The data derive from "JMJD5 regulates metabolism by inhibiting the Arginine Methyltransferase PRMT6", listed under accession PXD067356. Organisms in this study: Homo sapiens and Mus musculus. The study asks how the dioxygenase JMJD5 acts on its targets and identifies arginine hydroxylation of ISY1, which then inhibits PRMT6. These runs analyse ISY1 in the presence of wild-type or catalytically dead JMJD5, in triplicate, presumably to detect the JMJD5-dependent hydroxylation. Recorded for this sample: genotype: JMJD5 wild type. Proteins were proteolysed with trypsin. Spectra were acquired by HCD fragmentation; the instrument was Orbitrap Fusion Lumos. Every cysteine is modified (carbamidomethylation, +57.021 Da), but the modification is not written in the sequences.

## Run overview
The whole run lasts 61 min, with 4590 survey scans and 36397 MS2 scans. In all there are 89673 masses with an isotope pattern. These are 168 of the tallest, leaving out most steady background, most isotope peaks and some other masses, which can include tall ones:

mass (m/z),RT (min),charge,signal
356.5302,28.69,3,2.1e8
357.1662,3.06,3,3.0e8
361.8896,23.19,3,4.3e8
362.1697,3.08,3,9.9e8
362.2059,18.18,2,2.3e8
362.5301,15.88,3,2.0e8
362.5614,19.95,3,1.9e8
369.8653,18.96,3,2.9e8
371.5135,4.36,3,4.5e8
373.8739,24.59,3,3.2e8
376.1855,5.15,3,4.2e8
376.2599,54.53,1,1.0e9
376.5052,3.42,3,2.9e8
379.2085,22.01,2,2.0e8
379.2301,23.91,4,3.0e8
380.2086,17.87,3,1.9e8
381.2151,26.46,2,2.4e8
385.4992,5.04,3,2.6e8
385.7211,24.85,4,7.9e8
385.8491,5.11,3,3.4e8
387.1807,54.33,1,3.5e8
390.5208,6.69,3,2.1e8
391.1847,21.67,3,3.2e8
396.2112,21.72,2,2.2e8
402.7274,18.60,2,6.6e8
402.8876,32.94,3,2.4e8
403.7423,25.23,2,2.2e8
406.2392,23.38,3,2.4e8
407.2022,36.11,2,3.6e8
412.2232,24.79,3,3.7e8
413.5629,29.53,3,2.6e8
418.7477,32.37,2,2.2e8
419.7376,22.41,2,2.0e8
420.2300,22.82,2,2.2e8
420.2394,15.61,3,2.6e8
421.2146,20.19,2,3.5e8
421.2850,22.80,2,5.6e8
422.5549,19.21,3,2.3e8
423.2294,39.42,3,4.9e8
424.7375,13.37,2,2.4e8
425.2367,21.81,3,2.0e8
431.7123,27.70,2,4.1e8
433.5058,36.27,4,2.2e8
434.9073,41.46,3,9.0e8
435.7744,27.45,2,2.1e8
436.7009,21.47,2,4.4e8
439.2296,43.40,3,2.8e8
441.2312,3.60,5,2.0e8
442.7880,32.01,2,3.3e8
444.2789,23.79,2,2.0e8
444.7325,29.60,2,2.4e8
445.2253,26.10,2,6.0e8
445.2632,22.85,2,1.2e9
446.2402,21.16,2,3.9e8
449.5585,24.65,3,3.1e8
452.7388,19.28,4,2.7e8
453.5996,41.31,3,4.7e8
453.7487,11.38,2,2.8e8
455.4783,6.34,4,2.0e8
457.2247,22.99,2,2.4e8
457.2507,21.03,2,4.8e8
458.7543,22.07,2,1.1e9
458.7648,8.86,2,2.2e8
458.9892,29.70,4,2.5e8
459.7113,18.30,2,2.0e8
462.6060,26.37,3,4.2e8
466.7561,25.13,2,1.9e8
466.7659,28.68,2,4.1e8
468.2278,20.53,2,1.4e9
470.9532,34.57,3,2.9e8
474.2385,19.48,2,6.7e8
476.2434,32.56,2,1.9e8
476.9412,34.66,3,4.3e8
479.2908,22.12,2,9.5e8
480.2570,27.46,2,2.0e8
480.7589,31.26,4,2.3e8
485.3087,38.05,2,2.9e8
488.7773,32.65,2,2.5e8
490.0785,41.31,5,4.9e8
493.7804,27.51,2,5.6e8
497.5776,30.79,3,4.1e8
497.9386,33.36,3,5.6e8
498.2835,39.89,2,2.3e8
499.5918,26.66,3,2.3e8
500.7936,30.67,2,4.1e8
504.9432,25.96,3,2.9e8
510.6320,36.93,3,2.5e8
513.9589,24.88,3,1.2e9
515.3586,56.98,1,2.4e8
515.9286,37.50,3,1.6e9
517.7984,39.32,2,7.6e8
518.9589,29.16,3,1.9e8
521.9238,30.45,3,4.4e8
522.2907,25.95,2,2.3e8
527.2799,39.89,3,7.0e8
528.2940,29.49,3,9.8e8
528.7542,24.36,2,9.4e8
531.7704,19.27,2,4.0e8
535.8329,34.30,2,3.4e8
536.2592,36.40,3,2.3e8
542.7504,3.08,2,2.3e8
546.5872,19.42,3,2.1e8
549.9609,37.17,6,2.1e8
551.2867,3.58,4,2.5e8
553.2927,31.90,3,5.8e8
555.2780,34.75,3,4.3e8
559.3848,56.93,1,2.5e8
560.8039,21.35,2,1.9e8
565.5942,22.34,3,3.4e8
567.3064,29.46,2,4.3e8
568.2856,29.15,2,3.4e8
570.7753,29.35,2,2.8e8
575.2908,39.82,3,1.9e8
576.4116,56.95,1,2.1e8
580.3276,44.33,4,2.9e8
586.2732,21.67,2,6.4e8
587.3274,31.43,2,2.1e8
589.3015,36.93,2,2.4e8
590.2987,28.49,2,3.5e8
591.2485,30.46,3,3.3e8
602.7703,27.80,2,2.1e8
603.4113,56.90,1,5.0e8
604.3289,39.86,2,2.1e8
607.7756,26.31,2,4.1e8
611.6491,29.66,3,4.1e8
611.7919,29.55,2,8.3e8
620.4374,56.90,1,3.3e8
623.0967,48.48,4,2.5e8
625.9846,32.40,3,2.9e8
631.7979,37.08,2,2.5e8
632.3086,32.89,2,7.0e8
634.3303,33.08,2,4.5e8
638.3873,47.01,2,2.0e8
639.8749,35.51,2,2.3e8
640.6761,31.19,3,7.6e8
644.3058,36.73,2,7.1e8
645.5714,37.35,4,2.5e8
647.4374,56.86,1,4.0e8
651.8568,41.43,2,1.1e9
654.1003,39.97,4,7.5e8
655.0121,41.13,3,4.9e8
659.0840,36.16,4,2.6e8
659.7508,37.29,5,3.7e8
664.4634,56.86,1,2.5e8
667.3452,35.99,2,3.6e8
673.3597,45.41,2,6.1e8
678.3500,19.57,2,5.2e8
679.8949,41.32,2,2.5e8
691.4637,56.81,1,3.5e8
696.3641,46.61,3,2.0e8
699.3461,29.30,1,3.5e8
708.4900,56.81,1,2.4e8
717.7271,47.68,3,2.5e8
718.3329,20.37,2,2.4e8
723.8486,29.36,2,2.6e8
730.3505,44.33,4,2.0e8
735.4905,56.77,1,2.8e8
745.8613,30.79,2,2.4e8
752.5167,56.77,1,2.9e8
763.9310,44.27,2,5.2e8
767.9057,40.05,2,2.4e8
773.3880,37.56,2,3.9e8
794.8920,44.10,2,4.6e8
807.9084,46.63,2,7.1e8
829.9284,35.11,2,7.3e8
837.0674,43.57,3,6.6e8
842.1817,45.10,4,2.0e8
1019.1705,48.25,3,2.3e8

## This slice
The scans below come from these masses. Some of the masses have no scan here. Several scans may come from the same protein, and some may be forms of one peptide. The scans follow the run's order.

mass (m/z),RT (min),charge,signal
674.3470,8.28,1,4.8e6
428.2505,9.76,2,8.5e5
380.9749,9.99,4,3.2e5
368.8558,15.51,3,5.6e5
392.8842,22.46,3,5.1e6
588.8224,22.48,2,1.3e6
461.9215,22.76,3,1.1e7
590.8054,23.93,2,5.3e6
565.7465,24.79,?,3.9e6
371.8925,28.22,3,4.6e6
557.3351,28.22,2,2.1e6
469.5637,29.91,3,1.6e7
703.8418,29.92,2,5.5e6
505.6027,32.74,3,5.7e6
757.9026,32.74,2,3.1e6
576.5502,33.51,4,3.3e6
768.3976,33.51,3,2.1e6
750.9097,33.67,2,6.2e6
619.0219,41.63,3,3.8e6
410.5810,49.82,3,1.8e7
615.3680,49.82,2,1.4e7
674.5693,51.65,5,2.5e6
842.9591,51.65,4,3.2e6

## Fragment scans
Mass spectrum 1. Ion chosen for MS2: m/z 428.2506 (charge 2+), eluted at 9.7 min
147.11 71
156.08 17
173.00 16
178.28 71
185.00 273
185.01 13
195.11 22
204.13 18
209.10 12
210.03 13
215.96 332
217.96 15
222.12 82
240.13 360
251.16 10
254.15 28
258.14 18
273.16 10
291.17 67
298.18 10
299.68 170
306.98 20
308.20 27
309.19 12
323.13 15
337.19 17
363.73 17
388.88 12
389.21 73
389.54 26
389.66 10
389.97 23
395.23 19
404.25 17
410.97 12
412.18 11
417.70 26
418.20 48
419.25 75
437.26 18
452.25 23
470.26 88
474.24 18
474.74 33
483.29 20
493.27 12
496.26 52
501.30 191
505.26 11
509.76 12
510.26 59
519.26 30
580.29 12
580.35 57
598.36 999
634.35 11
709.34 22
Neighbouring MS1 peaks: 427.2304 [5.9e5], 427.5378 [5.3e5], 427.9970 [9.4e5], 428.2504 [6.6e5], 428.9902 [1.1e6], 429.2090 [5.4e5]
Fragment matches: 147.11 -> y1, 204.13 -> y2, 291.17 -> y3, 404.25 -> y4, 501.30 -> y5, 251.16 -> y5++, 598.36 -> y6, 299.68 -> y6++, 363.73 -> y7++, 258.14 -> b2, 452.25 -> b4, 273.16 -> y3-H2O, 483.29 -> y5-H2O, 580.35 -> y6-H2O, 240.13 -> b2-H2O, 337.19 -> b3-H2O, 634.35 -> b6-H2O, 419.25 -> p-H2O++, 195.11 -> int(PP), 298.18 -> int(PIS), 308.20 -> int(PPI), 395.23 -> int(PPIS)
Sequence: EKPPISGK, high, 99%
Protein: Target of rapamycin complex 2 subunit MAPKAP1 (MAPKAP1, Q9BPZ7)

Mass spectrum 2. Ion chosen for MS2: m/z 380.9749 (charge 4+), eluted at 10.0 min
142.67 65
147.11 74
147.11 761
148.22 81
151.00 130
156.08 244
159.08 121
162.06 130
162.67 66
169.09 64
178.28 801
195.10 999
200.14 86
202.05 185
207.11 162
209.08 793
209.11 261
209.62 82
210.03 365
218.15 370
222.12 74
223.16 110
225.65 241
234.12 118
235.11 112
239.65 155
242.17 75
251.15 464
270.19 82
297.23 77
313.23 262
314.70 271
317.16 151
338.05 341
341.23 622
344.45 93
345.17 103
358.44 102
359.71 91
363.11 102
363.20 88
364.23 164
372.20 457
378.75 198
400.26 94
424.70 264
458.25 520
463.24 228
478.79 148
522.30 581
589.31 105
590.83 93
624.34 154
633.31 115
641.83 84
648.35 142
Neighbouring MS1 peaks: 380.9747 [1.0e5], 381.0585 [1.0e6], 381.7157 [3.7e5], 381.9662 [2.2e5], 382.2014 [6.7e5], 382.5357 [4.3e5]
Fragment matches: 147.11 -> y1, 400.26 -> y3, 378.75 -> y6++, 478.79 -> y8++, 522.30 -> y9++, 590.83 -> y10++, 270.19 -> b2, 341.23 -> b3, 239.65 -> b4++, 313.23 -> a3
Sequence: RIAHSAETRVPRK, high, 99%
Protein: Tudor and KH domain-containing protein (TDRKH, Q9Y2W6)

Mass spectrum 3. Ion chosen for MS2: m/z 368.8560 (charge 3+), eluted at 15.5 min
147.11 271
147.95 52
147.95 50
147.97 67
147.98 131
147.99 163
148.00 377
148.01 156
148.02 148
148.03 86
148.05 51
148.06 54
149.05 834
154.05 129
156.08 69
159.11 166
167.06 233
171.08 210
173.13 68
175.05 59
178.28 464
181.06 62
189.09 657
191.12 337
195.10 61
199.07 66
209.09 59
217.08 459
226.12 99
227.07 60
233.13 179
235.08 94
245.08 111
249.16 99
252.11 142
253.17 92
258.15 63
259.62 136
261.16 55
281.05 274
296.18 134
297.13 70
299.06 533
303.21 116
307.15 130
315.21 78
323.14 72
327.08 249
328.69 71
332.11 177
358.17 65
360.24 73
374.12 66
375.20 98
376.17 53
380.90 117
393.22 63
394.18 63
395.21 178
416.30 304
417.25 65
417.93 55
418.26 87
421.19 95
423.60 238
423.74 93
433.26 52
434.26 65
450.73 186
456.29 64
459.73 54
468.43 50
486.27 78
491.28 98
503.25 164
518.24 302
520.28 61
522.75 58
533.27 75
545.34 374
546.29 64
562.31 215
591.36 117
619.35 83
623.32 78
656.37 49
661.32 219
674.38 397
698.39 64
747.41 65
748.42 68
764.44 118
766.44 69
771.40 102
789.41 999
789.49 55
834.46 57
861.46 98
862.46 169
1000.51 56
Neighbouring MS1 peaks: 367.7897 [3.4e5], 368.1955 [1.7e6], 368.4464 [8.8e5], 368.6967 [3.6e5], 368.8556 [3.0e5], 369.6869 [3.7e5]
Fragment matches: 147.11 -> y1, 303.21 -> y2, 416.30 -> y3, 545.34 -> y4, 674.38 -> y5, 789.41 -> y6, 395.21 -> y6++, 459.73 -> y7++, 503.25 -> y8++, 656.37 -> y5-H2O, 328.69 -> y5-H2O++, 771.40 -> y6-H2O, 450.73 -> y7-H2O++, 159.11 -> a2, 332.11 -> int(SED), 374.12 -> int(EDE)
Sequence: VSEDEELRK, high, 99%
Protein: Tudor and KH domain-containing protein (TDRKH, Q9Y2W6)

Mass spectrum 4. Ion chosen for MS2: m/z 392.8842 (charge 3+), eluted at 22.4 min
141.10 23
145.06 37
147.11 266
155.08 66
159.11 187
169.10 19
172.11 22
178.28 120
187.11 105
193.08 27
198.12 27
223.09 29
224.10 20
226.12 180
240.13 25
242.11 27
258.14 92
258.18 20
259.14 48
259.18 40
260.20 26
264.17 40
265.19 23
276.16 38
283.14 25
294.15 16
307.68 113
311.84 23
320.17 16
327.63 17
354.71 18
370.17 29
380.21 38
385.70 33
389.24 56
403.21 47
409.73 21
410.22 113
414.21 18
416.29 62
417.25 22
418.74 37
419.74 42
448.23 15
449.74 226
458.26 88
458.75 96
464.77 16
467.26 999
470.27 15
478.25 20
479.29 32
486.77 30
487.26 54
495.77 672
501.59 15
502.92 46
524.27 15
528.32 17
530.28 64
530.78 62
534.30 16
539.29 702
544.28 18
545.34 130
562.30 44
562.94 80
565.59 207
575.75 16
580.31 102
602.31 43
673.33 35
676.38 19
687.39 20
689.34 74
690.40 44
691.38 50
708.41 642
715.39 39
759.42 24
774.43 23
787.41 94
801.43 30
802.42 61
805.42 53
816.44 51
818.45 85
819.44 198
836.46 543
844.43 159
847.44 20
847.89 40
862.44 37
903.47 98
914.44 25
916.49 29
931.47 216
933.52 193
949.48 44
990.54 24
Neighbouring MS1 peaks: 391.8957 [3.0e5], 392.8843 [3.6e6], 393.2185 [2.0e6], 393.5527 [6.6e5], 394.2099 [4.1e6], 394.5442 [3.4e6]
Fragment matches: 147.11 -> y1, 276.16 -> y2, 389.24 -> y3, 545.34 -> y4, 708.41 -> y5, 354.71 -> y5++, 836.46 -> y6, 418.74 -> y6++, 933.52 -> y7, 467.26 -> y7++, 311.84 -> y7+++, 990.54 -> y8, 495.77 -> y8++, 539.29 -> y9++, 187.11 -> b2, 258.14 -> y2-H2O, 528.32 -> y4-NH3, 264.17 -> y4-H2O++, 690.40 -> y5-H2O, 691.38 -> y5-NH3, 818.45 -> y6-H2O, 819.44 -> y6-NH3, 409.73 -> y6-H2O++, 410.22 -> y6-NH3++, 916.49 -> y7-NH3, 458.26 -> y7-H2O++, 458.75 -> y7-NH3++, 486.77 -> y8-H2O++, 487.26 -> y8-NH3++, 530.28 -> y9-H2O++, 530.78 -> y9-NH3++, 169.10 -> b2-H2O, 226.12 -> b3-H2O, 159.11 -> a2, 145.06 -> int(SG), 155.08 -> int(GP), 224.10 -> int(SGP-H2O), 242.11 -> int(SGP), 283.14 -> int(GPQ), 320.17 -> int(YR), 370.17 -> int(SGPQ), 448.23 -> int(QYR), 562.30 -> int(YRLE), 787.41 -> int(PQYRLE)
Sequence: VSGPQYRLEK, high, 99%
Protein: Target of rapamycin complex 2 subunit MAPKAP1 (MAPKAP1, Q9BPZ7)

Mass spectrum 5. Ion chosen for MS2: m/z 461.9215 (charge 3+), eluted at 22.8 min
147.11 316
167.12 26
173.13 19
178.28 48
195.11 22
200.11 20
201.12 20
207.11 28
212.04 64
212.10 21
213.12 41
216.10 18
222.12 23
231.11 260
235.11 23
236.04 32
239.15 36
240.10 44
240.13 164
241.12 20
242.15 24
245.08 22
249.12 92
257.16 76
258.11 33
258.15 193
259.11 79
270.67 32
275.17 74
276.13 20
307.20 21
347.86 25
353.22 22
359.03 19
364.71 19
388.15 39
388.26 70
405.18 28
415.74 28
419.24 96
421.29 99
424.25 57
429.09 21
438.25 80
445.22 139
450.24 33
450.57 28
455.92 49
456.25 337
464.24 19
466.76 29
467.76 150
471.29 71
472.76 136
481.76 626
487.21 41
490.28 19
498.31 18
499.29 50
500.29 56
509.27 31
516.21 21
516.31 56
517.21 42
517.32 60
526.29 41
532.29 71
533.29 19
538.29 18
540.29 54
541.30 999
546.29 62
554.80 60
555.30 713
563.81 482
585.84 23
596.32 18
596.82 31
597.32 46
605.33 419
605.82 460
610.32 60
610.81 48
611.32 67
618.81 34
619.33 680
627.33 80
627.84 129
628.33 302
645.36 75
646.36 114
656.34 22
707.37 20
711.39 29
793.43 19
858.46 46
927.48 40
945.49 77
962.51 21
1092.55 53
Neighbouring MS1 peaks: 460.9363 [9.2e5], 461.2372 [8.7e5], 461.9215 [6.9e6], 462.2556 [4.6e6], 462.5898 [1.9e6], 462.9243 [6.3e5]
Fragment matches: 147.11 -> y1, 275.17 -> y2, 509.27 -> y4, 656.34 -> y5, 270.67 -> b4++, 364.71 -> b6++, 438.25 -> b7++, 962.51 -> b8, 481.76 -> b8++, 555.30 -> b9++, 619.33 -> b10++, 257.16 -> y2-H2O, 258.15 -> y2-NH3, 627.33 -> y10-NH3++, 711.39 -> b6-NH3, 858.46 -> b7-NH3, 945.49 -> b8-NH3, 472.76 -> b8-H2O++, 1092.55 -> b9-NH3, 546.29 -> b9-H2O++, 610.32 -> b10-H2O++, 610.81 -> b10-NH3++, 455.92 -> p-H2O+++, 456.25 -> p-NH3+++, 611.32 -> b10-NH3++ isotope
Sequence: LNRRTSFSFQK, high, 99%
Protein: Target of rapamycin complex 2 subunit MAPKAP1 (MAPKAP1, Q9BPZ7)

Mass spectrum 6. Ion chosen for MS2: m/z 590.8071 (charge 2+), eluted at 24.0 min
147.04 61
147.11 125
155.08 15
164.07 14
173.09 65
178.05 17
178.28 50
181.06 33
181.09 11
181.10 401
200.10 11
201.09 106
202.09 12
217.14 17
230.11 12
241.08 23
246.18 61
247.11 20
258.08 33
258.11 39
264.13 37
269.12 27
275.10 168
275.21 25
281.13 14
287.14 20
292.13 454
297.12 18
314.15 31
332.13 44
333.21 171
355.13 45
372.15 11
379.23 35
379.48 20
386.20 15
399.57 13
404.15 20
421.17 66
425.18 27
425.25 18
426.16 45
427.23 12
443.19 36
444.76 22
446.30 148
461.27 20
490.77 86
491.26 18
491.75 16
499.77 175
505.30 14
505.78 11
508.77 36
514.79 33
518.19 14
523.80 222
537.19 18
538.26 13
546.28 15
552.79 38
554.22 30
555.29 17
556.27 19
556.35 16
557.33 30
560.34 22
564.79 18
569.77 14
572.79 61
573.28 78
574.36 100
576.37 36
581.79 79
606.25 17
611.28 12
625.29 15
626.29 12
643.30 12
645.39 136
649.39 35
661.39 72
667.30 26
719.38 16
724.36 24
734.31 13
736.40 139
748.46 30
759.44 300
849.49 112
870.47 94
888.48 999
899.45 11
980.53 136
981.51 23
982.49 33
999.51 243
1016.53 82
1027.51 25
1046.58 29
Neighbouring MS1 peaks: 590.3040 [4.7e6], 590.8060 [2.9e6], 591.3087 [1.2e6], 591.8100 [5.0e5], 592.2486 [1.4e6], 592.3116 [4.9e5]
Fragment matches: 147.11 -> y1, 275.21 -> y2, 576.37 -> y5, 736.40 -> y6, 849.49 -> y7, 425.25 -> y7++, 980.53 -> y8, 490.77 -> y8++, 555.29 -> y9++, 201.09 -> b2, 332.13 -> b3, 719.38 -> y6-NH3, 546.28 -> y9-H2O++, 173.09 -> a2
Sequence: AEMLCSTLKK, fairly high, 90%
Protein: E3 ubiquitin-protein ligase TRAIP (TRAIP, Q9BWF2)
Probably mixed in: YQENAQLSVK (2+, m/z 590.30): 246.18 -> y2, 292.13 -> b2, 333.21 -> y3, 421.17 -> b3, 446.30 -> y4, 574.36 -> y5, 606.25 -> b5, 645.39 -> y6, 734.31 -> b6, 759.44 -> y7, 888.48 -> y8, 1016.53 -> y9

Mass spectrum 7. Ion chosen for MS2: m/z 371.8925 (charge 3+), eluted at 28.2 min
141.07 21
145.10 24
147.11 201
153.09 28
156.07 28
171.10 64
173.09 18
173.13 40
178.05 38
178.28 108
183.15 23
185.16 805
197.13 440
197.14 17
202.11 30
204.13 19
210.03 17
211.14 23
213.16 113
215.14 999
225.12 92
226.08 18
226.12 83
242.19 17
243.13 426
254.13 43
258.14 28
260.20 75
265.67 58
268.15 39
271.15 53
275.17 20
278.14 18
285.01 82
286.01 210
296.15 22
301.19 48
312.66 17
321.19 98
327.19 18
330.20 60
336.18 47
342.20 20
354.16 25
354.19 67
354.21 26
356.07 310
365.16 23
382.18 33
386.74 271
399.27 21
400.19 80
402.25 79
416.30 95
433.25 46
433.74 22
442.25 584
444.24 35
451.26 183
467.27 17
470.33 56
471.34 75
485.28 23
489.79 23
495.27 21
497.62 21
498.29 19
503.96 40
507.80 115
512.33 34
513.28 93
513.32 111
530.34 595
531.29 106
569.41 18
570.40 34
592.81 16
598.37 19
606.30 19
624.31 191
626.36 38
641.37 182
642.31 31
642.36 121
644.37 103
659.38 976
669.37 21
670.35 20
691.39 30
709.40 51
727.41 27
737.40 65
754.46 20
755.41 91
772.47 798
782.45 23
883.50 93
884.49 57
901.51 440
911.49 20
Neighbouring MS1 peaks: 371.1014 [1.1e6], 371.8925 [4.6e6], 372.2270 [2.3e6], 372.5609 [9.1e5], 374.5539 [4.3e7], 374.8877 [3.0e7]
Fragment matches: 147.11 -> y1, 260.20 -> y2, 416.30 -> y3, 530.34 -> y4, 265.67 -> y4++, 659.38 -> y5, 330.20 -> y5++, 772.47 -> y6, 386.74 -> y6++, 901.51 -> y7, 451.26 -> y7++, 507.80 -> y8++, 213.16 -> b2, 342.20 -> b3, 242.19 -> y2-H2O, 399.27 -> y3-NH3, 512.33 -> y4-H2O, 513.32 -> y4-NH3, 641.37 -> y5-H2O, 642.36 -> y5-NH3, 321.19 -> y5-H2O++, 754.46 -> y6-H2O, 883.50 -> y7-H2O, 884.49 -> y7-NH3, 442.25 -> y7-H2O++, 185.16 -> a2, 215.14 -> int(IE-CO), 225.12 -> int(IE-H2O), 243.13 -> int(IE), 271.15 -> int(NR), 382.18 -> int(ENR-H2O), 400.19 -> int(ENR), 513.28 -> int(LENR)
Sequence: VIELENRLK, high, 99%
Protein: Centlein (Cntln, A2AM05, Mus musculus)

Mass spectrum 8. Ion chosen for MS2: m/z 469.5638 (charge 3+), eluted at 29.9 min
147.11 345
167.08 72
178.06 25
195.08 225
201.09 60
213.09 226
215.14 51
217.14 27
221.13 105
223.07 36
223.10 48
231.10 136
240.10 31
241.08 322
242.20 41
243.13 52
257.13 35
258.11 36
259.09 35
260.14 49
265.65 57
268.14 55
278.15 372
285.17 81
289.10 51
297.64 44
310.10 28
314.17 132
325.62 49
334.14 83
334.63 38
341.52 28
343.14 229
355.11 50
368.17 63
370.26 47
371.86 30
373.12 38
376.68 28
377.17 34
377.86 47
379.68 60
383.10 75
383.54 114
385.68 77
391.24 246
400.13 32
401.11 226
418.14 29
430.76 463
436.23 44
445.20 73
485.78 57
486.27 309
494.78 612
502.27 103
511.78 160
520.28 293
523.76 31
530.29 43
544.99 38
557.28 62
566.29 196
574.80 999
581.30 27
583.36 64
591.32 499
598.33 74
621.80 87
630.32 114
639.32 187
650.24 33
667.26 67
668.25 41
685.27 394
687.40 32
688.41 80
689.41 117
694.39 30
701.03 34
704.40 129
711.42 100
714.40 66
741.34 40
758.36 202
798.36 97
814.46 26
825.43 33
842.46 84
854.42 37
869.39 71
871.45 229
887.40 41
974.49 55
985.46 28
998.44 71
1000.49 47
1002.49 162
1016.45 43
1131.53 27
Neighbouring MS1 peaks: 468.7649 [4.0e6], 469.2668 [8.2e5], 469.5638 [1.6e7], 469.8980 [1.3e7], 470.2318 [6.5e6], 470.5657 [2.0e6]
Fragment matches: 147.11 -> y1, 278.15 -> y2, 391.24 -> y3, 520.28 -> y4, 591.32 -> y5, 704.40 -> y6, 430.76 -> y7++, 494.78 -> y8++, 574.80 -> y9++, 383.54 -> y9+++, 639.32 -> y10++, 259.09 -> b2, 887.40 -> b7, 1016.45 -> b8, 260.14 -> y2-H2O, 502.27 -> y4-H2O, 485.78 -> y8-H2O++, 486.27 -> y8-NH3++, 566.29 -> y9-NH3++, 630.32 -> y10-H2O++, 241.08 -> b2-H2O, 401.11 -> b3-H2O, 685.27 -> b5-H2O, 343.14 -> b5-H2O++, 798.36 -> b6-H2O, 869.39 -> b7-H2O, 998.44 -> b8-H2O, 231.10 -> a2, 201.09 -> int(AE), 215.14 -> int(EL-CO), 243.13 -> int(EL), 285.17 -> int(QR), 289.10 -> int(CQ), 314.17 -> int(IAE), 400.13 -> int(ECQ-H2O), 418.14 -> int(ECQ), 445.20 -> int(CQR)
Sequence: EECQRIAELMK, high, 99%
Protein: mRNA-decapping enzyme 1B (DCP1B, Q8IZD4)

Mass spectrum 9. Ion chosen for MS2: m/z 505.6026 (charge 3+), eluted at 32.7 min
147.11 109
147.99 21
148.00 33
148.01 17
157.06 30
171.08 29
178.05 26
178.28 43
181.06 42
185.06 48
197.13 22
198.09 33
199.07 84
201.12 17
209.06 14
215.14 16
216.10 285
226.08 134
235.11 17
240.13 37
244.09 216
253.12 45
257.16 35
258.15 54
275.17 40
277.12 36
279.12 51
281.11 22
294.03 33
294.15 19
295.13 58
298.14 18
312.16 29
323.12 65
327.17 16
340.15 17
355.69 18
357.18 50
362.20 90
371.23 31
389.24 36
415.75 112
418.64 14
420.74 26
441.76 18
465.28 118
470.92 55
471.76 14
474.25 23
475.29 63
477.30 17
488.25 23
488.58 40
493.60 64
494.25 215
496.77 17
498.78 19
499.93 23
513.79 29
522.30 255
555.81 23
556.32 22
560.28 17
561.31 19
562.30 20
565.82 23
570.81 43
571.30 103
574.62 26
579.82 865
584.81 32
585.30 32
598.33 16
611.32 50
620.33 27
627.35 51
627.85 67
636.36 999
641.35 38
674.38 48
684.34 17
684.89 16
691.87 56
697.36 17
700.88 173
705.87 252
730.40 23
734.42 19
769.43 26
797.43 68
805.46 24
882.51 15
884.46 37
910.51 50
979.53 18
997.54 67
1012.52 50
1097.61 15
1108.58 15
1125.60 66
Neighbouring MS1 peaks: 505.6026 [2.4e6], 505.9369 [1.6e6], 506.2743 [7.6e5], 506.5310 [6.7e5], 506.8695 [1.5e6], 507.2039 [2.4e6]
Fragment matches: 147.11 -> y1, 275.17 -> y2, 362.20 -> y3, 475.29 -> y4, 674.38 -> y6, 415.75 -> y7++, 465.28 -> y8++, 522.30 -> y9++, 579.82 -> y10++, 636.36 -> y11++, 700.88 -> y12++, 244.09 -> b2, 357.18 -> b3, 257.16 -> y2-H2O, 258.15 -> y2-NH3, 513.79 -> y9-NH3++, 570.81 -> y10-H2O++, 571.30 -> y10-NH3++, 627.35 -> y11-H2O++, 627.85 -> y11-NH3++, 691.87 -> y12-H2O++, 226.08 -> b2-H2O, 340.15 -> b3-NH3, 216.10 -> a2, 499.93 -> p-NH3+++, 201.12 -> int(LS)
Sequence: NELDNVRAQLSQK, high, 99%
Protein: E3 ubiquitin-protein ligase TRAIP (TRAIP, Q9BWF2)

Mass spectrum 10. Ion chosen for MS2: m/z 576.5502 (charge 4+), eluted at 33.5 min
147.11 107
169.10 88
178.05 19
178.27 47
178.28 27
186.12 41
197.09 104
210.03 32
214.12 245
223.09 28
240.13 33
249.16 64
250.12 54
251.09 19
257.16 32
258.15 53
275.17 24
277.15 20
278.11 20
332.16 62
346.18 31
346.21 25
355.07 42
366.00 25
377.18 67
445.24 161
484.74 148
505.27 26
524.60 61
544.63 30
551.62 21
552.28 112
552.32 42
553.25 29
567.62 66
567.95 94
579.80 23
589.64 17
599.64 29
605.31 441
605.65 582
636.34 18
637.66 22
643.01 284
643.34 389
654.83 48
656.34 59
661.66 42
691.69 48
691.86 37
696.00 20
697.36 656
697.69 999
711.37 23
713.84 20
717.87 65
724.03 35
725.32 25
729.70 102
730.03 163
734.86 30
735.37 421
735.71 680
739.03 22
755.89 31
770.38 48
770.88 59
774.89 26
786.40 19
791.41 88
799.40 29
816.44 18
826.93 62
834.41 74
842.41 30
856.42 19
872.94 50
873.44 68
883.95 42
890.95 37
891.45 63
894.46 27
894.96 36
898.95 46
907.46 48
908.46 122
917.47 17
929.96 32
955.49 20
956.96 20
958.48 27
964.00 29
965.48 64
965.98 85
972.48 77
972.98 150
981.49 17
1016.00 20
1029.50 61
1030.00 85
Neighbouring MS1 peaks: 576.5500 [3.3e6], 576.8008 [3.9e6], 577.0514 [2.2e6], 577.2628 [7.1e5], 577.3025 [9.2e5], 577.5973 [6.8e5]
Fragment matches: 147.11 -> y1, 275.17 -> y2, 346.21 -> y3, 656.34 -> y5, 842.41 -> y7, 786.40 -> y14++, 524.60 -> y14+++, 567.62 -> y15+++, 907.46 -> y16++, 605.31 -> y16+++, 964.00 -> y17++, 643.01 -> y17+++, 697.36 -> y18+++, 735.37 -> y19+++, 214.12 -> b2, 377.18 -> b3, 257.16 -> y2-H2O, 258.15 -> y2-NH3, 898.95 -> y16-NH3++, 955.49 -> y17-NH3++, 197.09 -> b2-NH3, 186.12 -> a2, 567.95 -> y15+++ isotope, 605.65 -> y16+++ isotope, 643.34 -> y17+++ isotope, 697.69 -> y18+++ isotope, 735.71 -> y19+++ isotope
Sequence: VNYILESRASTARADYFAQK, high, 99%
Protein: Target of rapamycin complex 2 subunit MAPKAP1 (MAPKAP1, Q9BPZ7)

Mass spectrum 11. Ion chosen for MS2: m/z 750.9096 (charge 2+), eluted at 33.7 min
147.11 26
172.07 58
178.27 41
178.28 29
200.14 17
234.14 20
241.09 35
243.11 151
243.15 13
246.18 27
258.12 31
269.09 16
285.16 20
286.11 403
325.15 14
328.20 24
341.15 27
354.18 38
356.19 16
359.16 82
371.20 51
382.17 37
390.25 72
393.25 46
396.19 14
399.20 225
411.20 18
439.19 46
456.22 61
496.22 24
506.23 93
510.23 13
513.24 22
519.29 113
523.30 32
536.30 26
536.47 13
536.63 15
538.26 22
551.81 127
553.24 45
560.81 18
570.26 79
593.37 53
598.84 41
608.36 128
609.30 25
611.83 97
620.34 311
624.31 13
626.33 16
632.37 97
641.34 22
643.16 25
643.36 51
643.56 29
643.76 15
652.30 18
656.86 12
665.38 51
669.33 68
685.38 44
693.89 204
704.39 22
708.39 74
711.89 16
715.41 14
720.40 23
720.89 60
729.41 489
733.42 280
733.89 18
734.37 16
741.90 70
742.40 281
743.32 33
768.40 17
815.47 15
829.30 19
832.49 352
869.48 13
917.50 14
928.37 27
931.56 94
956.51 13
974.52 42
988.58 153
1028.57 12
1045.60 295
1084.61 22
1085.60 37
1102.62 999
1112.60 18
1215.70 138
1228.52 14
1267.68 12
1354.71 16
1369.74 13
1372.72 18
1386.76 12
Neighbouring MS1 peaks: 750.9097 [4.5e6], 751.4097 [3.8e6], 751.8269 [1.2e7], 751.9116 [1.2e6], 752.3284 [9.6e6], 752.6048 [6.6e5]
Fragment matches: 147.11 -> y1, 234.14 -> y2, 390.25 -> y3, 519.29 -> y4, 632.37 -> y5, 733.42 -> y6, 832.49 -> y7, 931.56 -> y8, 988.58 -> y9, 1045.60 -> y10, 523.30 -> y10++, 1102.62 -> y11, 551.81 -> y11++, 1215.70 -> y12, 608.36 -> y12++, 665.38 -> y13++, 1386.76 -> y14, 693.89 -> y14++, 172.07 -> b2, 286.11 -> b3, 399.20 -> b4, 456.22 -> b5, 513.24 -> b6, 570.26 -> b7, 669.33 -> b8, 768.40 -> b9, 1267.68 -> b13, 1354.71 -> b14, 715.41 -> y6-H2O, 815.47 -> y7-NH3, 1028.57 -> y10-NH3, 1084.61 -> y11-H2O, 1085.60 -> y11-NH3, 656.86 -> y13-NH3++, 1369.74 -> y14-NH3, 685.38 -> y14-NH3++, 269.09 -> b3-NH3, 382.17 -> b4-NH3, 439.19 -> b5-NH3, 496.22 -> b6-NH3, 553.24 -> b7-NH3, 652.30 -> b8-NH3, 258.12 -> a3, 371.20 -> a4, 641.34 -> a8, 741.90 -> p-H2O++, 742.40 -> p-NH3++, 285.16 -> int(GNL)
Sequence: [Carbamyl]-AGNLGGGVVTIERSK, medium, 70%
Protein: Large ribosomal subunit protein eL22 (RPL22, P35268), if the peptide is right

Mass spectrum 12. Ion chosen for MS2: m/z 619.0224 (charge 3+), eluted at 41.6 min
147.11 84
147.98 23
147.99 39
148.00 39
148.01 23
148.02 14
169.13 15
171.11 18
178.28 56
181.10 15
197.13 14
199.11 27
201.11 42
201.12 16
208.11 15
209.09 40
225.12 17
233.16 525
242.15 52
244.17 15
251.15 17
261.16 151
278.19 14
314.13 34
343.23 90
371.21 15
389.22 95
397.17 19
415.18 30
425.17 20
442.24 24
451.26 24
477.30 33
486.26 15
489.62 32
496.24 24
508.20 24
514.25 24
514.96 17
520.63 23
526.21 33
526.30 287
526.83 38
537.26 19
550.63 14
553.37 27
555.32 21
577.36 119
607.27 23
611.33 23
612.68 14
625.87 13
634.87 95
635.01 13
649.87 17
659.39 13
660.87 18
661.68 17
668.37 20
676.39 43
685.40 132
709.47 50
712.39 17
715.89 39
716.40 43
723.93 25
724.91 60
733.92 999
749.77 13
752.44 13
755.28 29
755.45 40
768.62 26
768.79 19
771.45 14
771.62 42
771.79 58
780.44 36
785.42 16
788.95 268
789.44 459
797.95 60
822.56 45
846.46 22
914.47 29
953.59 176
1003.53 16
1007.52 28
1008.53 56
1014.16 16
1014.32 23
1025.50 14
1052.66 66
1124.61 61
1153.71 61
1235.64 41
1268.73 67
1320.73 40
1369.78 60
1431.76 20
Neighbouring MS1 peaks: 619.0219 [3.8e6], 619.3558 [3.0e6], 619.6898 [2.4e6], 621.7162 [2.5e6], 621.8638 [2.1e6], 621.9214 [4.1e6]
Fragment matches: 147.11 -> y1, 343.23 -> y3, 553.37 -> y5, 709.47 -> y6, 822.56 -> y7, 953.59 -> y8, 477.30 -> y8++, 1052.66 -> y9, 526.83 -> y9++, 1153.71 -> y10, 577.36 -> y10++, 1268.73 -> y11, 634.87 -> y11++, 1369.78 -> y12, 685.40 -> y12++, 733.92 -> y13++, 489.62 -> y13+++, 797.95 -> y14++, 261.16 -> b2, 389.22 -> b3, 625.87 -> y11-H2O++, 676.39 -> y12-H2O++, 788.95 -> y14-H2O++, 789.44 -> y14-NH3++, 371.21 -> b3-H2O, 846.46 -> b15-NH3++, 233.16 -> a2, 169.13 -> int(PV-CO), 171.11 -> int(PT-CO), 181.10 -> int(PT-H2O), 197.13 -> int(PV), 199.11 -> int(PT), 201.12 -> int(TV), 242.15 -> int(IQ), 314.13 -> int(PTD), 415.18 -> int(PTDT), 514.25 -> int(PTDTV)
Sequence: FIQPTDTVMIRPLPVK, high, 99%
Protein: E3 ubiquitin-protein ligase TRAIP (TRAIP, Q9BWF2)

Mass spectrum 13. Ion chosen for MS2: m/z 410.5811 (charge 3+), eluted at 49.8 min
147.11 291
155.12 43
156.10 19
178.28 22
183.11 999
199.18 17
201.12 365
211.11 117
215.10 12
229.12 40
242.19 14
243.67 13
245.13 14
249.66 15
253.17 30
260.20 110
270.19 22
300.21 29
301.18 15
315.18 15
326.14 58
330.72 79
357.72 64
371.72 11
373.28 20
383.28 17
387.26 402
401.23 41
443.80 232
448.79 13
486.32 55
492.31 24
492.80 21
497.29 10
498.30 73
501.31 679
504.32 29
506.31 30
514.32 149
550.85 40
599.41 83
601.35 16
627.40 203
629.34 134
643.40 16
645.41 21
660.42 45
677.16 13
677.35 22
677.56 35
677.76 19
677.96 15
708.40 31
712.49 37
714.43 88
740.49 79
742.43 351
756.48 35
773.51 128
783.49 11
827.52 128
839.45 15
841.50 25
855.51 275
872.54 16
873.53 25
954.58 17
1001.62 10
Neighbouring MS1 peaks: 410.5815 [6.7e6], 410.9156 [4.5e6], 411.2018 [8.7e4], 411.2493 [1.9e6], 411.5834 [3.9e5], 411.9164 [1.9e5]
Fragment matches: 147.11 -> y1, 260.20 -> y2, 373.28 -> y3, 504.32 -> y4, 660.42 -> y5, 330.72 -> y5++, 773.51 -> y6, 387.26 -> y6++, 443.80 -> y7++, 1001.62 -> y8, 501.31 -> y8++, 550.85 -> y9++, 229.12 -> b2, 242.19 -> y2-H2O, 643.40 -> y5-NH3, 756.48 -> y6-NH3, 492.31 -> y8-H2O++, 492.80 -> y8-NH3++, 211.11 -> b2-H2O, 326.14 -> b3-H2O, 708.40 -> b6-H2O, 839.45 -> b7-H2O, 201.12 -> a2, 215.10 -> int(VD), 245.13 -> int(ML), 270.19 -> int(LR), 383.28 -> int(ILR), 401.23 -> int(LRM), 498.30 -> int(DILR), 514.32 -> int(ILRM)
Sequence: EVDILRMLIK, high, 99%
Protein: mRNA-decapping enzyme 1B (DCP1B, Q8IZD4)

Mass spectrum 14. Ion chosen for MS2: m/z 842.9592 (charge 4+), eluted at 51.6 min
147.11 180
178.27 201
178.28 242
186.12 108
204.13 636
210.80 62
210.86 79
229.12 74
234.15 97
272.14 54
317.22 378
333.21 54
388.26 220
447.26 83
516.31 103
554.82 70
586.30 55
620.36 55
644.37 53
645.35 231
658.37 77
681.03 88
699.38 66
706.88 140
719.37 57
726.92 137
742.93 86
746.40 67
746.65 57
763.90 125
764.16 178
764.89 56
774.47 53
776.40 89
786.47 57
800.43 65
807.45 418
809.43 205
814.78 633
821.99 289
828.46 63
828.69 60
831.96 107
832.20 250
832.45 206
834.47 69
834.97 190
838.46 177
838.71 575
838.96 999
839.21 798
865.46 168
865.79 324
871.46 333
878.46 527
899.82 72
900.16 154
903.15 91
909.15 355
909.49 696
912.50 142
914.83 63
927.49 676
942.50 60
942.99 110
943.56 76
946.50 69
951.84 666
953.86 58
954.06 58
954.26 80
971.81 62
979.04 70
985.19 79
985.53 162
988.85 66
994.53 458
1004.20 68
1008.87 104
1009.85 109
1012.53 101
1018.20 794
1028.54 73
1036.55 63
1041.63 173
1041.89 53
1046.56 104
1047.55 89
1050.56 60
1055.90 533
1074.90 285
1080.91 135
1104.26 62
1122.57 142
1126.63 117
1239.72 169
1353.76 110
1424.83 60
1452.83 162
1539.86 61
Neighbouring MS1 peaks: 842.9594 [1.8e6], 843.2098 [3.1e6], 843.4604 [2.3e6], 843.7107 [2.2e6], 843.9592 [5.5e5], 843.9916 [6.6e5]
Fragment matches: 147.11 -> y1, 204.13 -> y2, 317.22 -> y3, 388.26 -> y4, 516.31 -> y5, 644.37 -> y6, 943.56 -> y9, 742.93 -> y14++, 807.45 -> y15++, 979.04 -> y18++, 1036.55 -> y19++, 814.78 -> y22+++, 272.14 -> b2, 586.30 -> b5, 699.38 -> b6, 927.49 -> b8, 1028.54 -> b9, 706.88 -> b12++, 878.46 -> b15++, 942.99 -> b16++, 681.03 -> b17+++, 776.40 -> b20+++, 809.43 -> b21+++, 871.46 -> b23+++, 909.15 -> b24+++, 951.84 -> b25+++, 994.53 -> b26+++, 1018.20 -> b27+++, 1055.90 -> b28+++, 1074.90 -> b29+++, 186.12 -> y2-H2O, 909.49 -> b8-H2O, 1012.53 -> b17-NH3++, 838.46 -> p-H2O++++, 838.71 -> p-NH3++++, 229.12 -> int(ID), 838.96 -> p-NH3++++ isotope, 839.21 -> p-NH3++++ 2nd isotope
Sequence: RDSQVIIDTLRDTLEERNATVVSLQQALGK, high, 99%
Protein: E3 ubiquitin-protein ligase TRAIP (TRAIP, Q9BWF2)

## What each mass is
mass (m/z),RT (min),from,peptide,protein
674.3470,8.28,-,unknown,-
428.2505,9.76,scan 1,EKPPISGK,MAPKAP1
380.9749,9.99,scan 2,RIAHSAETRVPRK,TDRKH
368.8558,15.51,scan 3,VSEDEELRK,TDRKH
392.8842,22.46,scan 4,VSGPQYRLEK,MAPKAP1
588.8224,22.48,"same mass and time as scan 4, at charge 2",VSGPQYRLEK,MAPKAP1
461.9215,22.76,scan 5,LNRRTSFSFQK,MAPKAP1
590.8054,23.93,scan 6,AEMLCSTLKK,TRAIP
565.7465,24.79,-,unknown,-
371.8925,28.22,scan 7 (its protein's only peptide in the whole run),VIELENRLK,Cntln (rests on one peptide)
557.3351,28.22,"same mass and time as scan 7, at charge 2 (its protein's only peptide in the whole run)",VIELENRLK,Cntln (rests on one peptide)
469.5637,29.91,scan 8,EECQRIAELMK,DCP1B
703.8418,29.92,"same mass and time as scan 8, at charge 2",EECQRIAELMK,DCP1B
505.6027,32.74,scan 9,NELDNVRAQLSQK,TRAIP
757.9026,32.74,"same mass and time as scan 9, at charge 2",NELDNVRAQLSQK,TRAIP
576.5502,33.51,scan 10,VNYILESRASTARADYFAQK,MAPKAP1
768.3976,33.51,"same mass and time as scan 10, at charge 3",VNYILESRASTARADYFAQK,MAPKAP1
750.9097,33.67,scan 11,[Carbamyl]-AGNLGGGVVTIERSK (uncertain),"RPL22, if the peptide is right"
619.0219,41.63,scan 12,FIQPTDTVMIRPLPVK,TRAIP
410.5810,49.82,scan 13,EVDILRMLIK,DCP1B
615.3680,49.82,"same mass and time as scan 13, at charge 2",EVDILRMLIK,DCP1B
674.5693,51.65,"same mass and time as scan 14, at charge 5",RDSQVIIDTLRDTLEERNATVVSLQQALGK,TRAIP
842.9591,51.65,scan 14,RDSQVIIDTLRDTLEERNATVVSLQQALGK,TRAIP

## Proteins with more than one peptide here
- Scans 1, 4, 5 and 10: 4 peptides of Target of rapamycin complex 2 subunit MAPKAP1 (MAPKAP1, Q9BPZ7). These scans cover residues 131-138, 318-327, 482-501 and 505-515 of its 522 residues.
- Scans 2 and 3: 2 peptides of Tudor and KH domain-containing protein (TDRKH, Q9Y2W6). These scans cover residues 194-215 of its 561 residues.
- Scans 6, 9, 12 and 14: 4 peptides of E3 ubiquitin-protein ligase TRAIP (TRAIP, Q9BWF2). These scans cover residues 81-93, 98-137 and 426-441 of its 469 residues.
- Scans 8 and 13: 2 peptides of mRNA-decapping enzyme 1B (DCP1B, Q8IZD4). These scans cover residues 118-128 and 158-167 of its 617 residues.